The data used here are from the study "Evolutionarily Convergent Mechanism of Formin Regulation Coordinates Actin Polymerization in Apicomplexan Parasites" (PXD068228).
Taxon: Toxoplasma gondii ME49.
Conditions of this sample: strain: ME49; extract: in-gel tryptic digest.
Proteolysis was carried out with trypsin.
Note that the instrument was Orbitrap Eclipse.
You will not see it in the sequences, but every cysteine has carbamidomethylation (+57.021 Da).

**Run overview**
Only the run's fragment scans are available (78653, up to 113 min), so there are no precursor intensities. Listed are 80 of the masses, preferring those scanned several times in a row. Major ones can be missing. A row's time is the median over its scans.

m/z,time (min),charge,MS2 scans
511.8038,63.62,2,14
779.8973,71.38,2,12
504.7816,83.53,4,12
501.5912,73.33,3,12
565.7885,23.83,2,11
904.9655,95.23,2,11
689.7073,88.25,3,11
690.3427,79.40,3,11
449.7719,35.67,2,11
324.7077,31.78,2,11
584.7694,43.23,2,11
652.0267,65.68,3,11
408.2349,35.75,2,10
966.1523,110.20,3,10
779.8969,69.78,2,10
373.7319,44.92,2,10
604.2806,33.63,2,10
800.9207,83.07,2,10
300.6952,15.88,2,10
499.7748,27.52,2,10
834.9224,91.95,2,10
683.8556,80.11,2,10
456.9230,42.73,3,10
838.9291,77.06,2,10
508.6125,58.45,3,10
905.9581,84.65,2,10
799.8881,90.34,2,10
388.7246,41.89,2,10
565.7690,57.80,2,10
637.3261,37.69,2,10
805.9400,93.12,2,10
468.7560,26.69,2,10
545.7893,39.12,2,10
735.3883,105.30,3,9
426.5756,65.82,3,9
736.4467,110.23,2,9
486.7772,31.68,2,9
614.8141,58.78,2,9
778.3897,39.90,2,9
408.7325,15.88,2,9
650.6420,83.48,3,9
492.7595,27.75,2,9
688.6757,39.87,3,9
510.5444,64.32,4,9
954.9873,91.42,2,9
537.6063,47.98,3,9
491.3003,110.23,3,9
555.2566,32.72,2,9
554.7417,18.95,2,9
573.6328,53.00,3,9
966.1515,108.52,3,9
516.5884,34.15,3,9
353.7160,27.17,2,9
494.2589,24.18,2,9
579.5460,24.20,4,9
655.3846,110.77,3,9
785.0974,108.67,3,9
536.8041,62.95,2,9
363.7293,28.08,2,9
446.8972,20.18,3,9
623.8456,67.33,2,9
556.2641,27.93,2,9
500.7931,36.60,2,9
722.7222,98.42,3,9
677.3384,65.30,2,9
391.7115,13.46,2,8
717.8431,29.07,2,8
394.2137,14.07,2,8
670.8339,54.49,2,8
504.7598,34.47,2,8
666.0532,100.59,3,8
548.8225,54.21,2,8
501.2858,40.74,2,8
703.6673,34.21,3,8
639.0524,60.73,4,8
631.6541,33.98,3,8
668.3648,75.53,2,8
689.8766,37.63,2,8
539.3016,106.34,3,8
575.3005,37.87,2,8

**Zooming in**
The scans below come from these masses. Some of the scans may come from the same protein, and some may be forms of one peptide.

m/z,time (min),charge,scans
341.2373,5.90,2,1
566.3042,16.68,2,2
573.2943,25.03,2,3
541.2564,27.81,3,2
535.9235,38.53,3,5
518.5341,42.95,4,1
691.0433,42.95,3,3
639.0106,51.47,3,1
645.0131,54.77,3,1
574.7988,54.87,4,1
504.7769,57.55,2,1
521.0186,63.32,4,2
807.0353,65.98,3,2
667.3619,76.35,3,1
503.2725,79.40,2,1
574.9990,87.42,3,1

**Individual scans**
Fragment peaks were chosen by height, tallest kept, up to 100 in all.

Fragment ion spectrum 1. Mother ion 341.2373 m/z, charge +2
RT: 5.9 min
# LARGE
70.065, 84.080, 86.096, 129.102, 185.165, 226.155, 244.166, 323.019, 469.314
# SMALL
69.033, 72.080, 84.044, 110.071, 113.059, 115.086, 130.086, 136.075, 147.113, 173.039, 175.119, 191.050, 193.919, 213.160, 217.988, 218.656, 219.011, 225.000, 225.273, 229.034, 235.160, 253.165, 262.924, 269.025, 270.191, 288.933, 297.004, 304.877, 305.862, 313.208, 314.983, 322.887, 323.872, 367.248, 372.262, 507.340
Top candidate: unknown

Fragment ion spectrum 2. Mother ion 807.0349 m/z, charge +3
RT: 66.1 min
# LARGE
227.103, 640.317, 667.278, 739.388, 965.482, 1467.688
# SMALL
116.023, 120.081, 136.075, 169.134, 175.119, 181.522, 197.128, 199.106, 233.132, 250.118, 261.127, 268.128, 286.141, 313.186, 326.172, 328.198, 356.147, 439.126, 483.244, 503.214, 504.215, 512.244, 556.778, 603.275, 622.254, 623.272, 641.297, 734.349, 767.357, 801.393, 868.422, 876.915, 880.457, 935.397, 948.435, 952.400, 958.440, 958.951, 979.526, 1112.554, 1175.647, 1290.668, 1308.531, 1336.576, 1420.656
Top candidate: M[Oxidation]LENYPSTPEEFPEVGAEAHR
Probability correct: 99%
Fragment ions: y1 +R 175.119; y6 640.317; y7 +V 739.388; y8 +E 868.422; y9 +P 965.482; y9(2+) 483.244; y10 +F 1112.554; y10(2+) 556.778; y13 +PEE 1467.688; y13(2+) 734.349; y16(2+) +PST 876.915; y17(2+) +Y 958.440; b2 +M[Oxidation]L 261.127; b4 +EN 504.215; b5 +Y 667.278; b2-CH4SO 197.128; b3-CH4SO 326.172; b5-CH4SO 603.275; a2 233.132; internal TP 199.106; internal PE 227.103; internal PST-H2O 268.128; internal PST 286.141; internal PEE 356.147; internal PEEF 503.214; imm F 120.081; imm Y 136.075

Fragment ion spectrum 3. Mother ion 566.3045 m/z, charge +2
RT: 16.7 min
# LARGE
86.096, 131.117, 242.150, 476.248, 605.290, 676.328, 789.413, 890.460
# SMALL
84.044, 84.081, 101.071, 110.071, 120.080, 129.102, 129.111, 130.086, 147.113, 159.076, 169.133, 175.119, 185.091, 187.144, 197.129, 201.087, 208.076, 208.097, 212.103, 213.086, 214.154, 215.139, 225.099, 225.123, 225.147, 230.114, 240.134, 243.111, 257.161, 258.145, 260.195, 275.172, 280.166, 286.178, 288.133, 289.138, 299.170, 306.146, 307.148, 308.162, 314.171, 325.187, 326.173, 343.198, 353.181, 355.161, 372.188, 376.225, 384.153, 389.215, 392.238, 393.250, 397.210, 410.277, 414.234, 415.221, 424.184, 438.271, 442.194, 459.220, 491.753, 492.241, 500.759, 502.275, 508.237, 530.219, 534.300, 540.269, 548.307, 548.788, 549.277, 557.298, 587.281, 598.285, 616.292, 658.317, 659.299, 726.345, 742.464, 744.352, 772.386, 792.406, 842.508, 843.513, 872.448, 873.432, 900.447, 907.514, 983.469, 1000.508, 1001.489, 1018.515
Top candidate: LQTLAESNQK
Probability correct: 99%
Fragment ions: y1 +K 147.113; y2 +Q 275.172; y3 +N 389.215; y4 +S 476.248; y5 +E 605.290; y6 +A 676.328; y7 +L 789.413; y8 +T 890.460; y9 +Q 1018.515; b2 +LQ 242.150; b3 +T 343.198; y1-H2O 129.102; y1-NH3 130.086; y2-H2O 257.161; y2-NH3 258.145; y3-NH3 372.188; y4-NH3 459.220; y5-H2O 587.281; y6-H2O 658.317; y6-NH3 659.299; y7-NH3 772.386; y8-H2O 872.448; y8-NH3 873.432; y9-H2O 1000.508; y9-NH3 1001.489; y9-H2O(2+) 500.759; b2-NH3 225.123; b3-H2O 325.187; b3-NH3 326.173; b4-H2O 438.271; a2 214.154; p-H2O(2+) 557.298; internal TL-CO 187.144; internal TL-H2O 197.129; internal AE 201.087; internal QT-H2O 212.103; internal TL 215.139; internal QT 230.114; internal NQ 243.111; internal TLA 286.178; internal LAE 314.171; internal QTLA 414.234; internal TLAE 415.221; imm E-H2O 84.044; imm K-NH3 84.081; imm L/I 86.096; imm Q 101.071

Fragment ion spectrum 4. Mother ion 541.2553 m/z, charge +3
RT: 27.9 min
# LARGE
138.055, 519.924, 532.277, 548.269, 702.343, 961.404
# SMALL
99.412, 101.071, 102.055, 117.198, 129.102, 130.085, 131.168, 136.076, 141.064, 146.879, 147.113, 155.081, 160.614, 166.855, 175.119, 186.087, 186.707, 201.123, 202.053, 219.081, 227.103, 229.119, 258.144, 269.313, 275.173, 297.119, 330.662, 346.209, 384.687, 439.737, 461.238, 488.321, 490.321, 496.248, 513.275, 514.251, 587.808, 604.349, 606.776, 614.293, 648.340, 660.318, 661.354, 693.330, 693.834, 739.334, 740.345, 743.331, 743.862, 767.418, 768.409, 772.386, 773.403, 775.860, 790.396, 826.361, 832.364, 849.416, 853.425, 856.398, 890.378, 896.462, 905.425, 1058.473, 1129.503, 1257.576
Top candidate: AM[Oxidation]NDRLDELSDAQK
Probability correct: 99%
Fragment ions: y1 +K 147.113; y2 +Q 275.173; y3 +A 346.209; y4 +D 461.238; y5 +S 548.269; y6 +L 661.354; y7 +E 790.396; y8 +D 905.425; y10(2+) +RL 587.808; y12(2+) +ND 702.343; y13(2+) +M[Oxidation] 775.860; b2 +AM[Oxidation] 219.081; b7 832.364; b8 +E 961.404; y1-H2O 129.102; y1-NH3 130.085; y2-NH3 258.144; y7-H2O 772.386; y12-NH3(2+) 693.834; y13-CH4SO(2+) 743.862; b2-CH4SO 155.081; p-CH4SO(3+) 519.924; imm Q 101.071; imm E 102.055

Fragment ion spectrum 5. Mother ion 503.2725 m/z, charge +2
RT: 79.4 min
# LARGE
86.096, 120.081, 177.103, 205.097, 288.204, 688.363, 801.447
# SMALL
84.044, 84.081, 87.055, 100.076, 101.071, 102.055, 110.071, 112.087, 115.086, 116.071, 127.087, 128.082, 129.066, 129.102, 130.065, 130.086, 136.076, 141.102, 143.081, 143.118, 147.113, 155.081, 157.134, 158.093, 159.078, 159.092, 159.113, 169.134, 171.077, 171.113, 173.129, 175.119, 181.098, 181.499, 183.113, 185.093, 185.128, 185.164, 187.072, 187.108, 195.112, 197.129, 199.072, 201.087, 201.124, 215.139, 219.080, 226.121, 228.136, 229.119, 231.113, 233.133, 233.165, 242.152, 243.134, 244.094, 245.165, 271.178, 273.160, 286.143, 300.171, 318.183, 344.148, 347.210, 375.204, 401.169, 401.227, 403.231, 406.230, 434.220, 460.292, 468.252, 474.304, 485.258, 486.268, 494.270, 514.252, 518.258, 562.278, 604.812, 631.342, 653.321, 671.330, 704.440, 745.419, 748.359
Top candidate: GFLGLDDIR
Probability correct: 99%
Fragment ions: y1 +R 175.119; y2 +I 288.204; y3 +D 403.231; y4 +D 518.258; y5 +L 631.342; y6 +G 688.363; y7 +L 801.447; y7(2+) 401.227; b2 +GF 205.097; b3 +L 318.183; b4 +G 375.204; y1-NH3 158.093; y2-NH3 271.178; b3-H2O 300.171; a2 177.103; a4 347.210; p-H2O(2+) 494.270; internal LG-CO 143.118; internal LG 171.113; internal LD-CO 201.124; internal LD 229.119; internal GLD 286.143; internal LDD 344.148; internal GLDD 401.169; imm L/I 86.096; imm R-NH3 112.087; imm F 120.081

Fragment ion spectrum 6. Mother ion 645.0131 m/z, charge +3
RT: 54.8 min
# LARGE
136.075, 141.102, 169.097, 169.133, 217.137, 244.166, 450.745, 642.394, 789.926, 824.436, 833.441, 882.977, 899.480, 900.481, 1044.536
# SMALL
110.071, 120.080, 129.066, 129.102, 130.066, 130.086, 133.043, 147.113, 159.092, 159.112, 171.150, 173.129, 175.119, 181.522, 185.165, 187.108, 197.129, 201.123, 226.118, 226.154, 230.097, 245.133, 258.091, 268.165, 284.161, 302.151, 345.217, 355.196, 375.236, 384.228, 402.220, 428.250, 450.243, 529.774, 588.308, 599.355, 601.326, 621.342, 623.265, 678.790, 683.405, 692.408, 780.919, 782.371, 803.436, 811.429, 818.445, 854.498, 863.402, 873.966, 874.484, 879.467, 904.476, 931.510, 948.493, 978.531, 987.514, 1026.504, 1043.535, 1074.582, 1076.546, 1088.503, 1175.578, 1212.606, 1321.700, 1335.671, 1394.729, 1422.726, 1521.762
Top candidate: APVSPLRPAEGAWQAGTPK
Probability correct: 99%
Fragment ions: y1 +K 147.113; y2 +P 244.166; y3 +T 345.217; y6 +QAG 601.326; y12 1212.606; y15(2+) +PLR 789.926; y16(2+) +S 833.441; y17(2+) +V 882.977; y18(2+) +P 931.510; b2 +AP 169.097; b3 +V 268.165; b4 +S 355.196; y1-H2O 129.102; y1-NH3 130.086; y2-H2O 226.154; y4-H2O 384.228; y10-H2O 1026.504; y15-H2O(2+) 780.919; y16-H2O(2+) 824.436; y17-H2O(2+) 873.966; a2 141.102; internal PVS 284.161; imm W 159.092

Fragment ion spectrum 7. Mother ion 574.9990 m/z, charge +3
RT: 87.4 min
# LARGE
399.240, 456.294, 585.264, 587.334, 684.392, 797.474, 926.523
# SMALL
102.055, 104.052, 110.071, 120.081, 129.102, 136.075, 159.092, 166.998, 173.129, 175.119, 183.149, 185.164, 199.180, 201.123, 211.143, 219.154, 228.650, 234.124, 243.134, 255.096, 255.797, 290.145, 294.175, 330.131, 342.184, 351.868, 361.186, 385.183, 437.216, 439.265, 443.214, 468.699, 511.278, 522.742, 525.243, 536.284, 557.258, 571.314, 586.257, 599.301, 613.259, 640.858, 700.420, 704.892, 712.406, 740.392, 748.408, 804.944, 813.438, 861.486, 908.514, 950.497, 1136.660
Top candidate: no peptide assigned

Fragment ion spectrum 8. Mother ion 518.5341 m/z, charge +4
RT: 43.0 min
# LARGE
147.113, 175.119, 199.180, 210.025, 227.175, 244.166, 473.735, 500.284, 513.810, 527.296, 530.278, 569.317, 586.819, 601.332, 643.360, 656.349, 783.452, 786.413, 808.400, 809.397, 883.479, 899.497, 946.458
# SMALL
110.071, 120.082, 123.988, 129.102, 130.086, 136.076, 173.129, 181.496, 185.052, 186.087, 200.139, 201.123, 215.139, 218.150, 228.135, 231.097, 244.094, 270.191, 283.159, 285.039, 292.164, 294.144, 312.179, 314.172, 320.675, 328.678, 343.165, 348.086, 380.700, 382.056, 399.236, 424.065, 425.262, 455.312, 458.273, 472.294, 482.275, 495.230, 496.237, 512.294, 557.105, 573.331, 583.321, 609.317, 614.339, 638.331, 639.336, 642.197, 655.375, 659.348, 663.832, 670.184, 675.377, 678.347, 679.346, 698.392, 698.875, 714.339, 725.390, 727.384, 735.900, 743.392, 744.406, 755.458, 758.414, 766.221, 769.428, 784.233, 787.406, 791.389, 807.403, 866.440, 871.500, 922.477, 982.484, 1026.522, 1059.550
Top candidate: RLETTGQLLIADREEQAK
Probability correct: 99%
Fragment ions: y1 +K 147.113; y2 +A 218.150; y6(2+) 380.700; y8 +AD 946.458; y8(2+) 473.735; y9 +I 1059.550; y9(2+) 530.278; y10(2+) +L 586.819; y11(2+) +L 643.360; y13(2+) +GQ 735.900; b2 +RL 270.191; b3 +E 399.236; b4 +T 500.284; b5 +T 601.332; b7 +GQ 786.413; b8 +L 899.497; y1-H2O 129.102; y1-NH3 130.086; y2-H2O 200.139; y2-NH3 201.123; y12-H2O(2+) 698.392; y12-NH3(2+) 698.875; y13-NH3(2+) 727.384; b4-H2O 482.275; b5-H2O 583.321; b5-H2O(2+) 292.164; b6-H2O(2+) 320.675; a7 758.414; a8 871.500

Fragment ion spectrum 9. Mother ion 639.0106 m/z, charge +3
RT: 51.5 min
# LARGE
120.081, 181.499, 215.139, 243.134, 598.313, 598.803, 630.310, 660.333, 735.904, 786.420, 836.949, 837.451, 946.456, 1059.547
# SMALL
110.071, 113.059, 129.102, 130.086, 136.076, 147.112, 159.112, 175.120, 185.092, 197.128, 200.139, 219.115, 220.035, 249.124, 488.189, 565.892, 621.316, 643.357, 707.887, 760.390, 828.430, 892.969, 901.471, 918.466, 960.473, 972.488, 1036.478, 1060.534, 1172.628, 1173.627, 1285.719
Compared with scan 8, this peptide measures about 156.10 Da lighter. Recurring here: that scan's y1, y8, y9, y11(2+) and y13(2+). Shifted by that mass: scan 8's b3 to 243.134 (b2 here), b7 to 630.310 (b6 here).
Top candidate: LETTGQLLIADREEQAK
Probability correct: 99%
Fragment ions: y1 +K 147.112; y6 760.390; y8 +AD 946.456; y9 +I 1059.547; y10 +L 1172.628; y11 +L 1285.719; y11(2+) 643.357; y13(2+) +GQ 735.904; y14(2+) +T 786.420; y15(2+) +T 836.949; y16(2+) +E 901.471; b2 +LE 243.134; b6 630.310; y1-H2O 129.102; y1-NH3 130.086; y2-H2O 200.139; y15-NH3(2+) 828.430; y16-NH3(2+) 892.969; a2 215.139; y15(2+)+i 837.451; y10+i 1173.627

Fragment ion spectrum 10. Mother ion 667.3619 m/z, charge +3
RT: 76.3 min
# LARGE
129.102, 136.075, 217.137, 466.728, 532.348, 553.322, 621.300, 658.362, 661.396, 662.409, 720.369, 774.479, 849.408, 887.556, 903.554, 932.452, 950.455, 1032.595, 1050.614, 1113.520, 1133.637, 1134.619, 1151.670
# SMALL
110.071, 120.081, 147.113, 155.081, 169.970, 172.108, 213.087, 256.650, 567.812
Top candidate: RFTTDVETYIIESGLKK
Probability correct: 99%
Fragment ions: y1 +K 147.113; y5 532.348; y6 +E 661.396; y7 +I 774.479; y8 +I 887.556; y9 +Y 1050.614; y10 +T 1151.670; b5 621.300; b6 +V 720.369; b7 +E 849.408; b8 +T 950.455; b9 +Y 1113.520; y1-H2O 129.102; y9-H2O 1032.595; b8-H2O 932.452; b8-H2O(2+) 466.728; imm F 120.081; imm Y 136.075

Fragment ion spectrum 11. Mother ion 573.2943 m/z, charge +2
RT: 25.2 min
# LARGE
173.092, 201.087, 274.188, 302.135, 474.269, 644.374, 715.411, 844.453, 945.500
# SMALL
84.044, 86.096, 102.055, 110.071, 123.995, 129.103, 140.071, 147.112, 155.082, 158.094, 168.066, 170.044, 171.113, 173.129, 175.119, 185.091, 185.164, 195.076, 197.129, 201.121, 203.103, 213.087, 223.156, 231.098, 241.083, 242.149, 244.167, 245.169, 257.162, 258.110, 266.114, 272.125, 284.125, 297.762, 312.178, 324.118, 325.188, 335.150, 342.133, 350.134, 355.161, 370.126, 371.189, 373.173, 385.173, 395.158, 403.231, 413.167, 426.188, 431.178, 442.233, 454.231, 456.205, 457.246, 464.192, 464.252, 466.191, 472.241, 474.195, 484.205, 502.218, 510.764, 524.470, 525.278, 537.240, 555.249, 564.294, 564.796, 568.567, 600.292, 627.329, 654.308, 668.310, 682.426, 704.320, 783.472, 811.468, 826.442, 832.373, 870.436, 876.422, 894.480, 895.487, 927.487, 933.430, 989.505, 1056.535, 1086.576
Top candidate: AETEAAVAEVR
Probability correct: 99%
Fragment ions: y1 +R 175.119; y2 +V 274.188; y3 +E 403.231; y4 +A 474.269; y6 +AV 644.374; y7 +A 715.411; y8 +E 844.453; y9 +T 945.500; b2 +AE 201.087; b3 +T 302.135; b4 +E 431.178; b5 +A 502.218; y1-NH3 158.094; y2-NH3 257.162; y4-NH3 457.246; y8-H2O 826.442; y9-H2O 927.487; y9-H2O(2+) 464.252; y10-H2O 1056.535; b3-H2O 284.125; b4-H2O 413.167; b5-H2O 484.205; b7-H2O 654.308; a2 173.092; p-H2O(2+) 564.294; internal AV 171.113; internal ET-CO 203.103; internal ET-H2O 213.087; internal ET 231.098; internal AAV 242.149; internal EAA 272.125; internal TEAA 373.173; imm E-H2O 84.044; imm E 102.055

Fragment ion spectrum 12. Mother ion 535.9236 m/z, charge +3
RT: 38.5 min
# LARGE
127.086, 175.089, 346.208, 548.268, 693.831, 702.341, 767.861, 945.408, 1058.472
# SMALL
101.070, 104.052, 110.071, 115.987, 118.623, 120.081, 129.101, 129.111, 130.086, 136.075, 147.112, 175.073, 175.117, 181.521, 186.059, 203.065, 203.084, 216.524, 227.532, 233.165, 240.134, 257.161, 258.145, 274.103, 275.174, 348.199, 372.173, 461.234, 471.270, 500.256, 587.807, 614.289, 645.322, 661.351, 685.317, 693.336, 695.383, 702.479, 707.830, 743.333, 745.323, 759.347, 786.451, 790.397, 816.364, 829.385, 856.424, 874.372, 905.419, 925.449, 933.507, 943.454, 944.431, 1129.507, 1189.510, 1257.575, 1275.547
Against scan 4, the neutral mass is about 16.00 Da lighter. Shared peaks include that scan's y3, y4, y5, y6, y7, y8, y10(2+) and y12(2+). Shifted by that mass, divided by the ion's charge: that scan's b2 to 203.084, b7 to 816.364, b8 to 945.408, y13(2+) to 767.861.
Top candidate: AMNDRLDELSDAQK
Probability correct: 99%
Fragment ions: y1 +K 147.112; y2 +Q 275.174; y3 +A 346.208; y4 +D 461.234; y5 +S 548.268; y6 +L 661.351; y7 +E 790.397; y8 +D 905.419; y10(2+) +RL 587.807; y11(2+) +D 645.322; y12(2+) +N 702.341; y13(2+) +M 767.861; b2 +AM 203.084; b7 816.364; b8 +E 945.408; y1-H2O 129.101; y1-NH3 130.086; y2-H2O 257.161; y2-NH3 258.145; y12-H2O(2+) 693.336; y12-NH3(2+) 693.831; y13-NH3(2+) 759.347; a2 175.089; internal SD-CO 175.073; internal SD 203.065; internal SDA 274.103; imm Q 101.070; imm M 104.052

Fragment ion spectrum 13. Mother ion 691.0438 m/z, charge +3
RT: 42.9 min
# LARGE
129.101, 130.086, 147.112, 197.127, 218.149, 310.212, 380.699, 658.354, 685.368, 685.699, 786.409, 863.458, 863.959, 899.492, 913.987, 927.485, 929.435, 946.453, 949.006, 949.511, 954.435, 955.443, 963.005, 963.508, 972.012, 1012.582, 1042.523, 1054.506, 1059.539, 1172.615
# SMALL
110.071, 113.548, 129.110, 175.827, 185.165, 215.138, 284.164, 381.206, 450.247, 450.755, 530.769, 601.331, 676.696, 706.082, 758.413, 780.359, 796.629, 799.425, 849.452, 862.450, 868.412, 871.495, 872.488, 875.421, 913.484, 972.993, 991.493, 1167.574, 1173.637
Same neutral mass as scan 8, in a different charge state and at about the same time. Shared peaks include scan 8's b5, b7, b8, y1, y2, y6(2+), y8 and y9.
Top candidate: RLETTGQLLIADREEQAK
Probability correct: 99%
Fragment ions: y1 +K 147.112; y2 +A 218.149; y6(2+) 380.699; y7 +D 875.421; y8 +A 946.453; y9 +I 1059.539; y10 +L 1172.615; b5 601.331; b6 +G 658.354; b7 +Q 786.409; b8 +L 899.492; b8(2+) 450.247; b9 +L 1012.582; b15(2+) 863.458; b16(2+) +Q 927.485; b17(2+) +A 963.005; y1-H2O 129.101; y1-NH3 130.086; y8-NH3 929.435; y9-NH3 1042.523; y17-H2O(2+) 949.006; a7 758.413; a8 871.495; p-NH3(3+) 685.368; p-NH3(3+)+i 685.699; b15(2+)+i 863.959; y17-H2O(2+)+i 949.511; b17(2+)+i 963.508

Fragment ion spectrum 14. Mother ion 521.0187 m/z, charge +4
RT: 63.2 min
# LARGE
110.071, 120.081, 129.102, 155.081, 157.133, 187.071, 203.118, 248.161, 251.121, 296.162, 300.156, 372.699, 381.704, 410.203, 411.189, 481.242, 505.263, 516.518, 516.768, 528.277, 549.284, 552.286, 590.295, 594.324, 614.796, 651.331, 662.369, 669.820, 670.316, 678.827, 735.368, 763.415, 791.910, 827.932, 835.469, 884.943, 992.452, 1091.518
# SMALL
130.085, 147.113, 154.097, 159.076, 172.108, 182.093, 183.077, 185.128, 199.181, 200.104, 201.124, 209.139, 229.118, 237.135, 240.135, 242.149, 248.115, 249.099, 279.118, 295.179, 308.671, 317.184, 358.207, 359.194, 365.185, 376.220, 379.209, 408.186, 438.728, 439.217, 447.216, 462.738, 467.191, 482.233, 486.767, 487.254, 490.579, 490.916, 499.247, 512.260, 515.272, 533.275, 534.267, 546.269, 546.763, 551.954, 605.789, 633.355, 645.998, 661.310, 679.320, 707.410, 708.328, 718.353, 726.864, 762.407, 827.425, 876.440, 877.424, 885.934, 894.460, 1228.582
Top candidate: QALDALLQHVDDEKEQTK
Probability correct: 99%
Fragment ions: y1 +K 147.113; y2 +T 248.161; y3 +Q 376.220; y4 +E 505.263; y5 +K 633.355; y5(2+) 317.184; y6 +E 762.407; y6(2+) 381.704; y7 +D 877.424; y7(2+) 439.217; y8 +D 992.452; y9 +V 1091.518; y9(2+) 546.269; y10 +H 1228.582; y10(2+) 614.796; y10(3+) 410.203; y11(2+) +Q 678.827; y12(2+) +L 735.368; y12(3+) 490.579; y13(2+) +L 791.910; y13(3+) 528.277; y14(2+) +A 827.425; y14(3+) 551.954; y15(2+) +D 884.943; y15(3+) 590.295; b2 +QA 200.104; b5 +LDA 499.247; y1-H2O 129.102; y1-NH3 130.085; y3-H2O 358.207; y3-NH3 359.194; y4-H2O 487.254; y5-NH3(2+) 308.671; y6-H2O(2+) 372.699; y10-H2O(2+) 605.789; y11-H2O(2+) 669.820; y11-NH3(2+) 670.316; y12-NH3(2+) 726.864; y15-NH3(2+) 876.440; b2-H2O 182.093; b2-NH3 183.077; b3-H2O 295.179; b3-NH3 296.162; b4-NH3 411.189; b5-H2O 481.242; b5-NH3 482.233; b6-H2O 594.324; b7-H2O 707.410; b8-H2O 835.469; b9-H2O(2+) 486.767; b12-H2O(2+) 651.331; a2 172.108; p-H2O(4+) 516.518; p-NH3(4+) 516.768; internal AL-CO 157.133; internal DA-CO 159.076; internal AL 185.128; internal DA 187.071; internal LD-CO 201.124; internal HV-CO 209.139; internal LD 229.118; internal HV 237.135; internal LQ 242.149; internal ALD 300.156; internal LQH 379.209; internal HVDD 467.191; imm H 110.071; y12(3+)+i 490.916; y14(2+)+i 827.932

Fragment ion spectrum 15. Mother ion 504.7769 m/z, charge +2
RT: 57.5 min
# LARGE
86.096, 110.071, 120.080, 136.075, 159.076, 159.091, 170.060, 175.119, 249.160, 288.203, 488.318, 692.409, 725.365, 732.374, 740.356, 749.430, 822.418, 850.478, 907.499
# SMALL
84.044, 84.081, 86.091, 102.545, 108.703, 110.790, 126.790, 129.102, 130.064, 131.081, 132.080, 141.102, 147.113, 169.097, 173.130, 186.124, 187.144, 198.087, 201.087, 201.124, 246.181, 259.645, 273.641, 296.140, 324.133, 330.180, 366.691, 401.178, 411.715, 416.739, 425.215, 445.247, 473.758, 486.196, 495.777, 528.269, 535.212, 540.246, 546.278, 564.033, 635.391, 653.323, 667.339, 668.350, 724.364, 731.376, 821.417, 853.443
Top candidate: TGTGGFSLLR
Probability correct: 99%
Fragment ions: y1 +R 175.119; y2 +L 288.203; y4 +SL 488.318; y5 +F 635.391; y6 +G 692.409; y7 +G 749.430; y8 +T 850.478; y9 +G 907.499; b2 +TG 159.076; y8-H2O(2+) 416.739; y9-H2O(2+) 445.247; a2 131.081; p-H2O(2+) 495.777; internal SL-CO 173.130; internal SL 201.124; imm L/I 86.096; imm F 120.080

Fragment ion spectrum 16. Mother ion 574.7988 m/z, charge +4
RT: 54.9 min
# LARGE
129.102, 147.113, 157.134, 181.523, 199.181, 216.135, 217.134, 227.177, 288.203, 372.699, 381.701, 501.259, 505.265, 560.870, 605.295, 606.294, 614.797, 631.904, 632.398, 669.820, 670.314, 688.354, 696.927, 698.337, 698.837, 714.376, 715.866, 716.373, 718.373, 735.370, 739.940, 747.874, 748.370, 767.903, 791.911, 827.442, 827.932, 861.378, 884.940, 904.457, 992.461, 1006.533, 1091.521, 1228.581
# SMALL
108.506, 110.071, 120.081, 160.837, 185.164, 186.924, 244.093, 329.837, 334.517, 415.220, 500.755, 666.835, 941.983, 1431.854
Relative to scan 14, the neutral mass is about 215.12 Da heavier. Recurring here: that scan's y6(2+), y8, y9, y10, y10(2+), y12(2+), y13(2+) and y15(2+). Shifted by that mass: that scan's b5 to 714.376 (b7 here).
Top candidate: SKQALDALLQHVDDEKEQTK
Probability correct: 99%
Fragment ions: y1 +K 147.113; y4 +EQT 505.265; y6(2+) +EK 381.701; y8 +DD 992.461; y9 +V 1091.521; y10 +H 1228.581; y10(2+) 614.797; y12(2+) +LQ 735.370; y13(2+) +L 791.911; y15(2+) +DA 884.940; b2 +SK 216.135; b7 714.376; b14(2+) 767.903; y1-H2O 129.102; y6-H2O(2+) 372.699; y11-H2O(2+) 669.820; y11-NH3(2+) 670.314; imm H 110.071

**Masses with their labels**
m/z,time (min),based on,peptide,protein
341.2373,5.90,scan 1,unlabelled,-
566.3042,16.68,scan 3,LQTLAESNQK,Transmembrane protein (S8G5E3)
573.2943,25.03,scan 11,AETEAAVAEVR,Transmembrane protein (S8G5E3)
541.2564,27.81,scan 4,AM[Oxidation]NDRLDELSDAQK,Transmembrane protein (S8G5E3)
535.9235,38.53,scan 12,AMNDRLDELSDAQK,Transmembrane protein (S8G5E3)
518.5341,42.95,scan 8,RLETTGQLLIADREEQAK,Transmembrane protein (S8G5E3)
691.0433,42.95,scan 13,RLETTGQLLIADREEQAK,Transmembrane protein (S8G5E3)
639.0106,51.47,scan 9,LETTGQLLIADREEQAK,Transmembrane protein (S8G5E3)
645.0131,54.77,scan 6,APVSPLRPAEGAWQAGTPK,Uncharacterized protein (A0A125YM41)
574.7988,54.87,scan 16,SKQALDALLQHVDDEKEQTK,Transmembrane protein (S8G5E3)
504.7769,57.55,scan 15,TGTGGFSLLR,Uncharacterized protein (A0A125YM41)
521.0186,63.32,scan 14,QALDALLQHVDDEKEQTK,Transmembrane protein (S8G5E3)
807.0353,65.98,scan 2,M[Oxidation]LENYPSTPEEFPEVGAEAHR,S1/P1 nuclease (A0A125YR52)
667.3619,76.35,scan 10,RFTTDVETYIIESGLKK,Transmembrane protein (S8G5E3)
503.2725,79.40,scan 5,GFLGLDDIR,S1/P1 nuclease (A0A125YR52)
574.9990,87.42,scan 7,unlabelled,-

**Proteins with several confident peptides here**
- Scans 2 and 5: 2 peptides of S1/P1 nuclease (TGME49_285180, A0A125YR52). These scans cover residues 89-97 and 314-334 of its 632 residues.
- Scans 3, 4, 8, 9, 10, 11, 12, 13, 14 and 16: 8 peptides of Transmembrane protein (TGME49_212300, S8G5E3). These scans cover residues 104-114, 133-146, 151-185 and 197-226 of its 683 residues.
- Scans 6 and 15: 2 peptides of Uncharacterized protein (TGME49_230700, A0A125YM41). These scans cover residues 1218-1236 and 1393-1402 of its 1963 residues.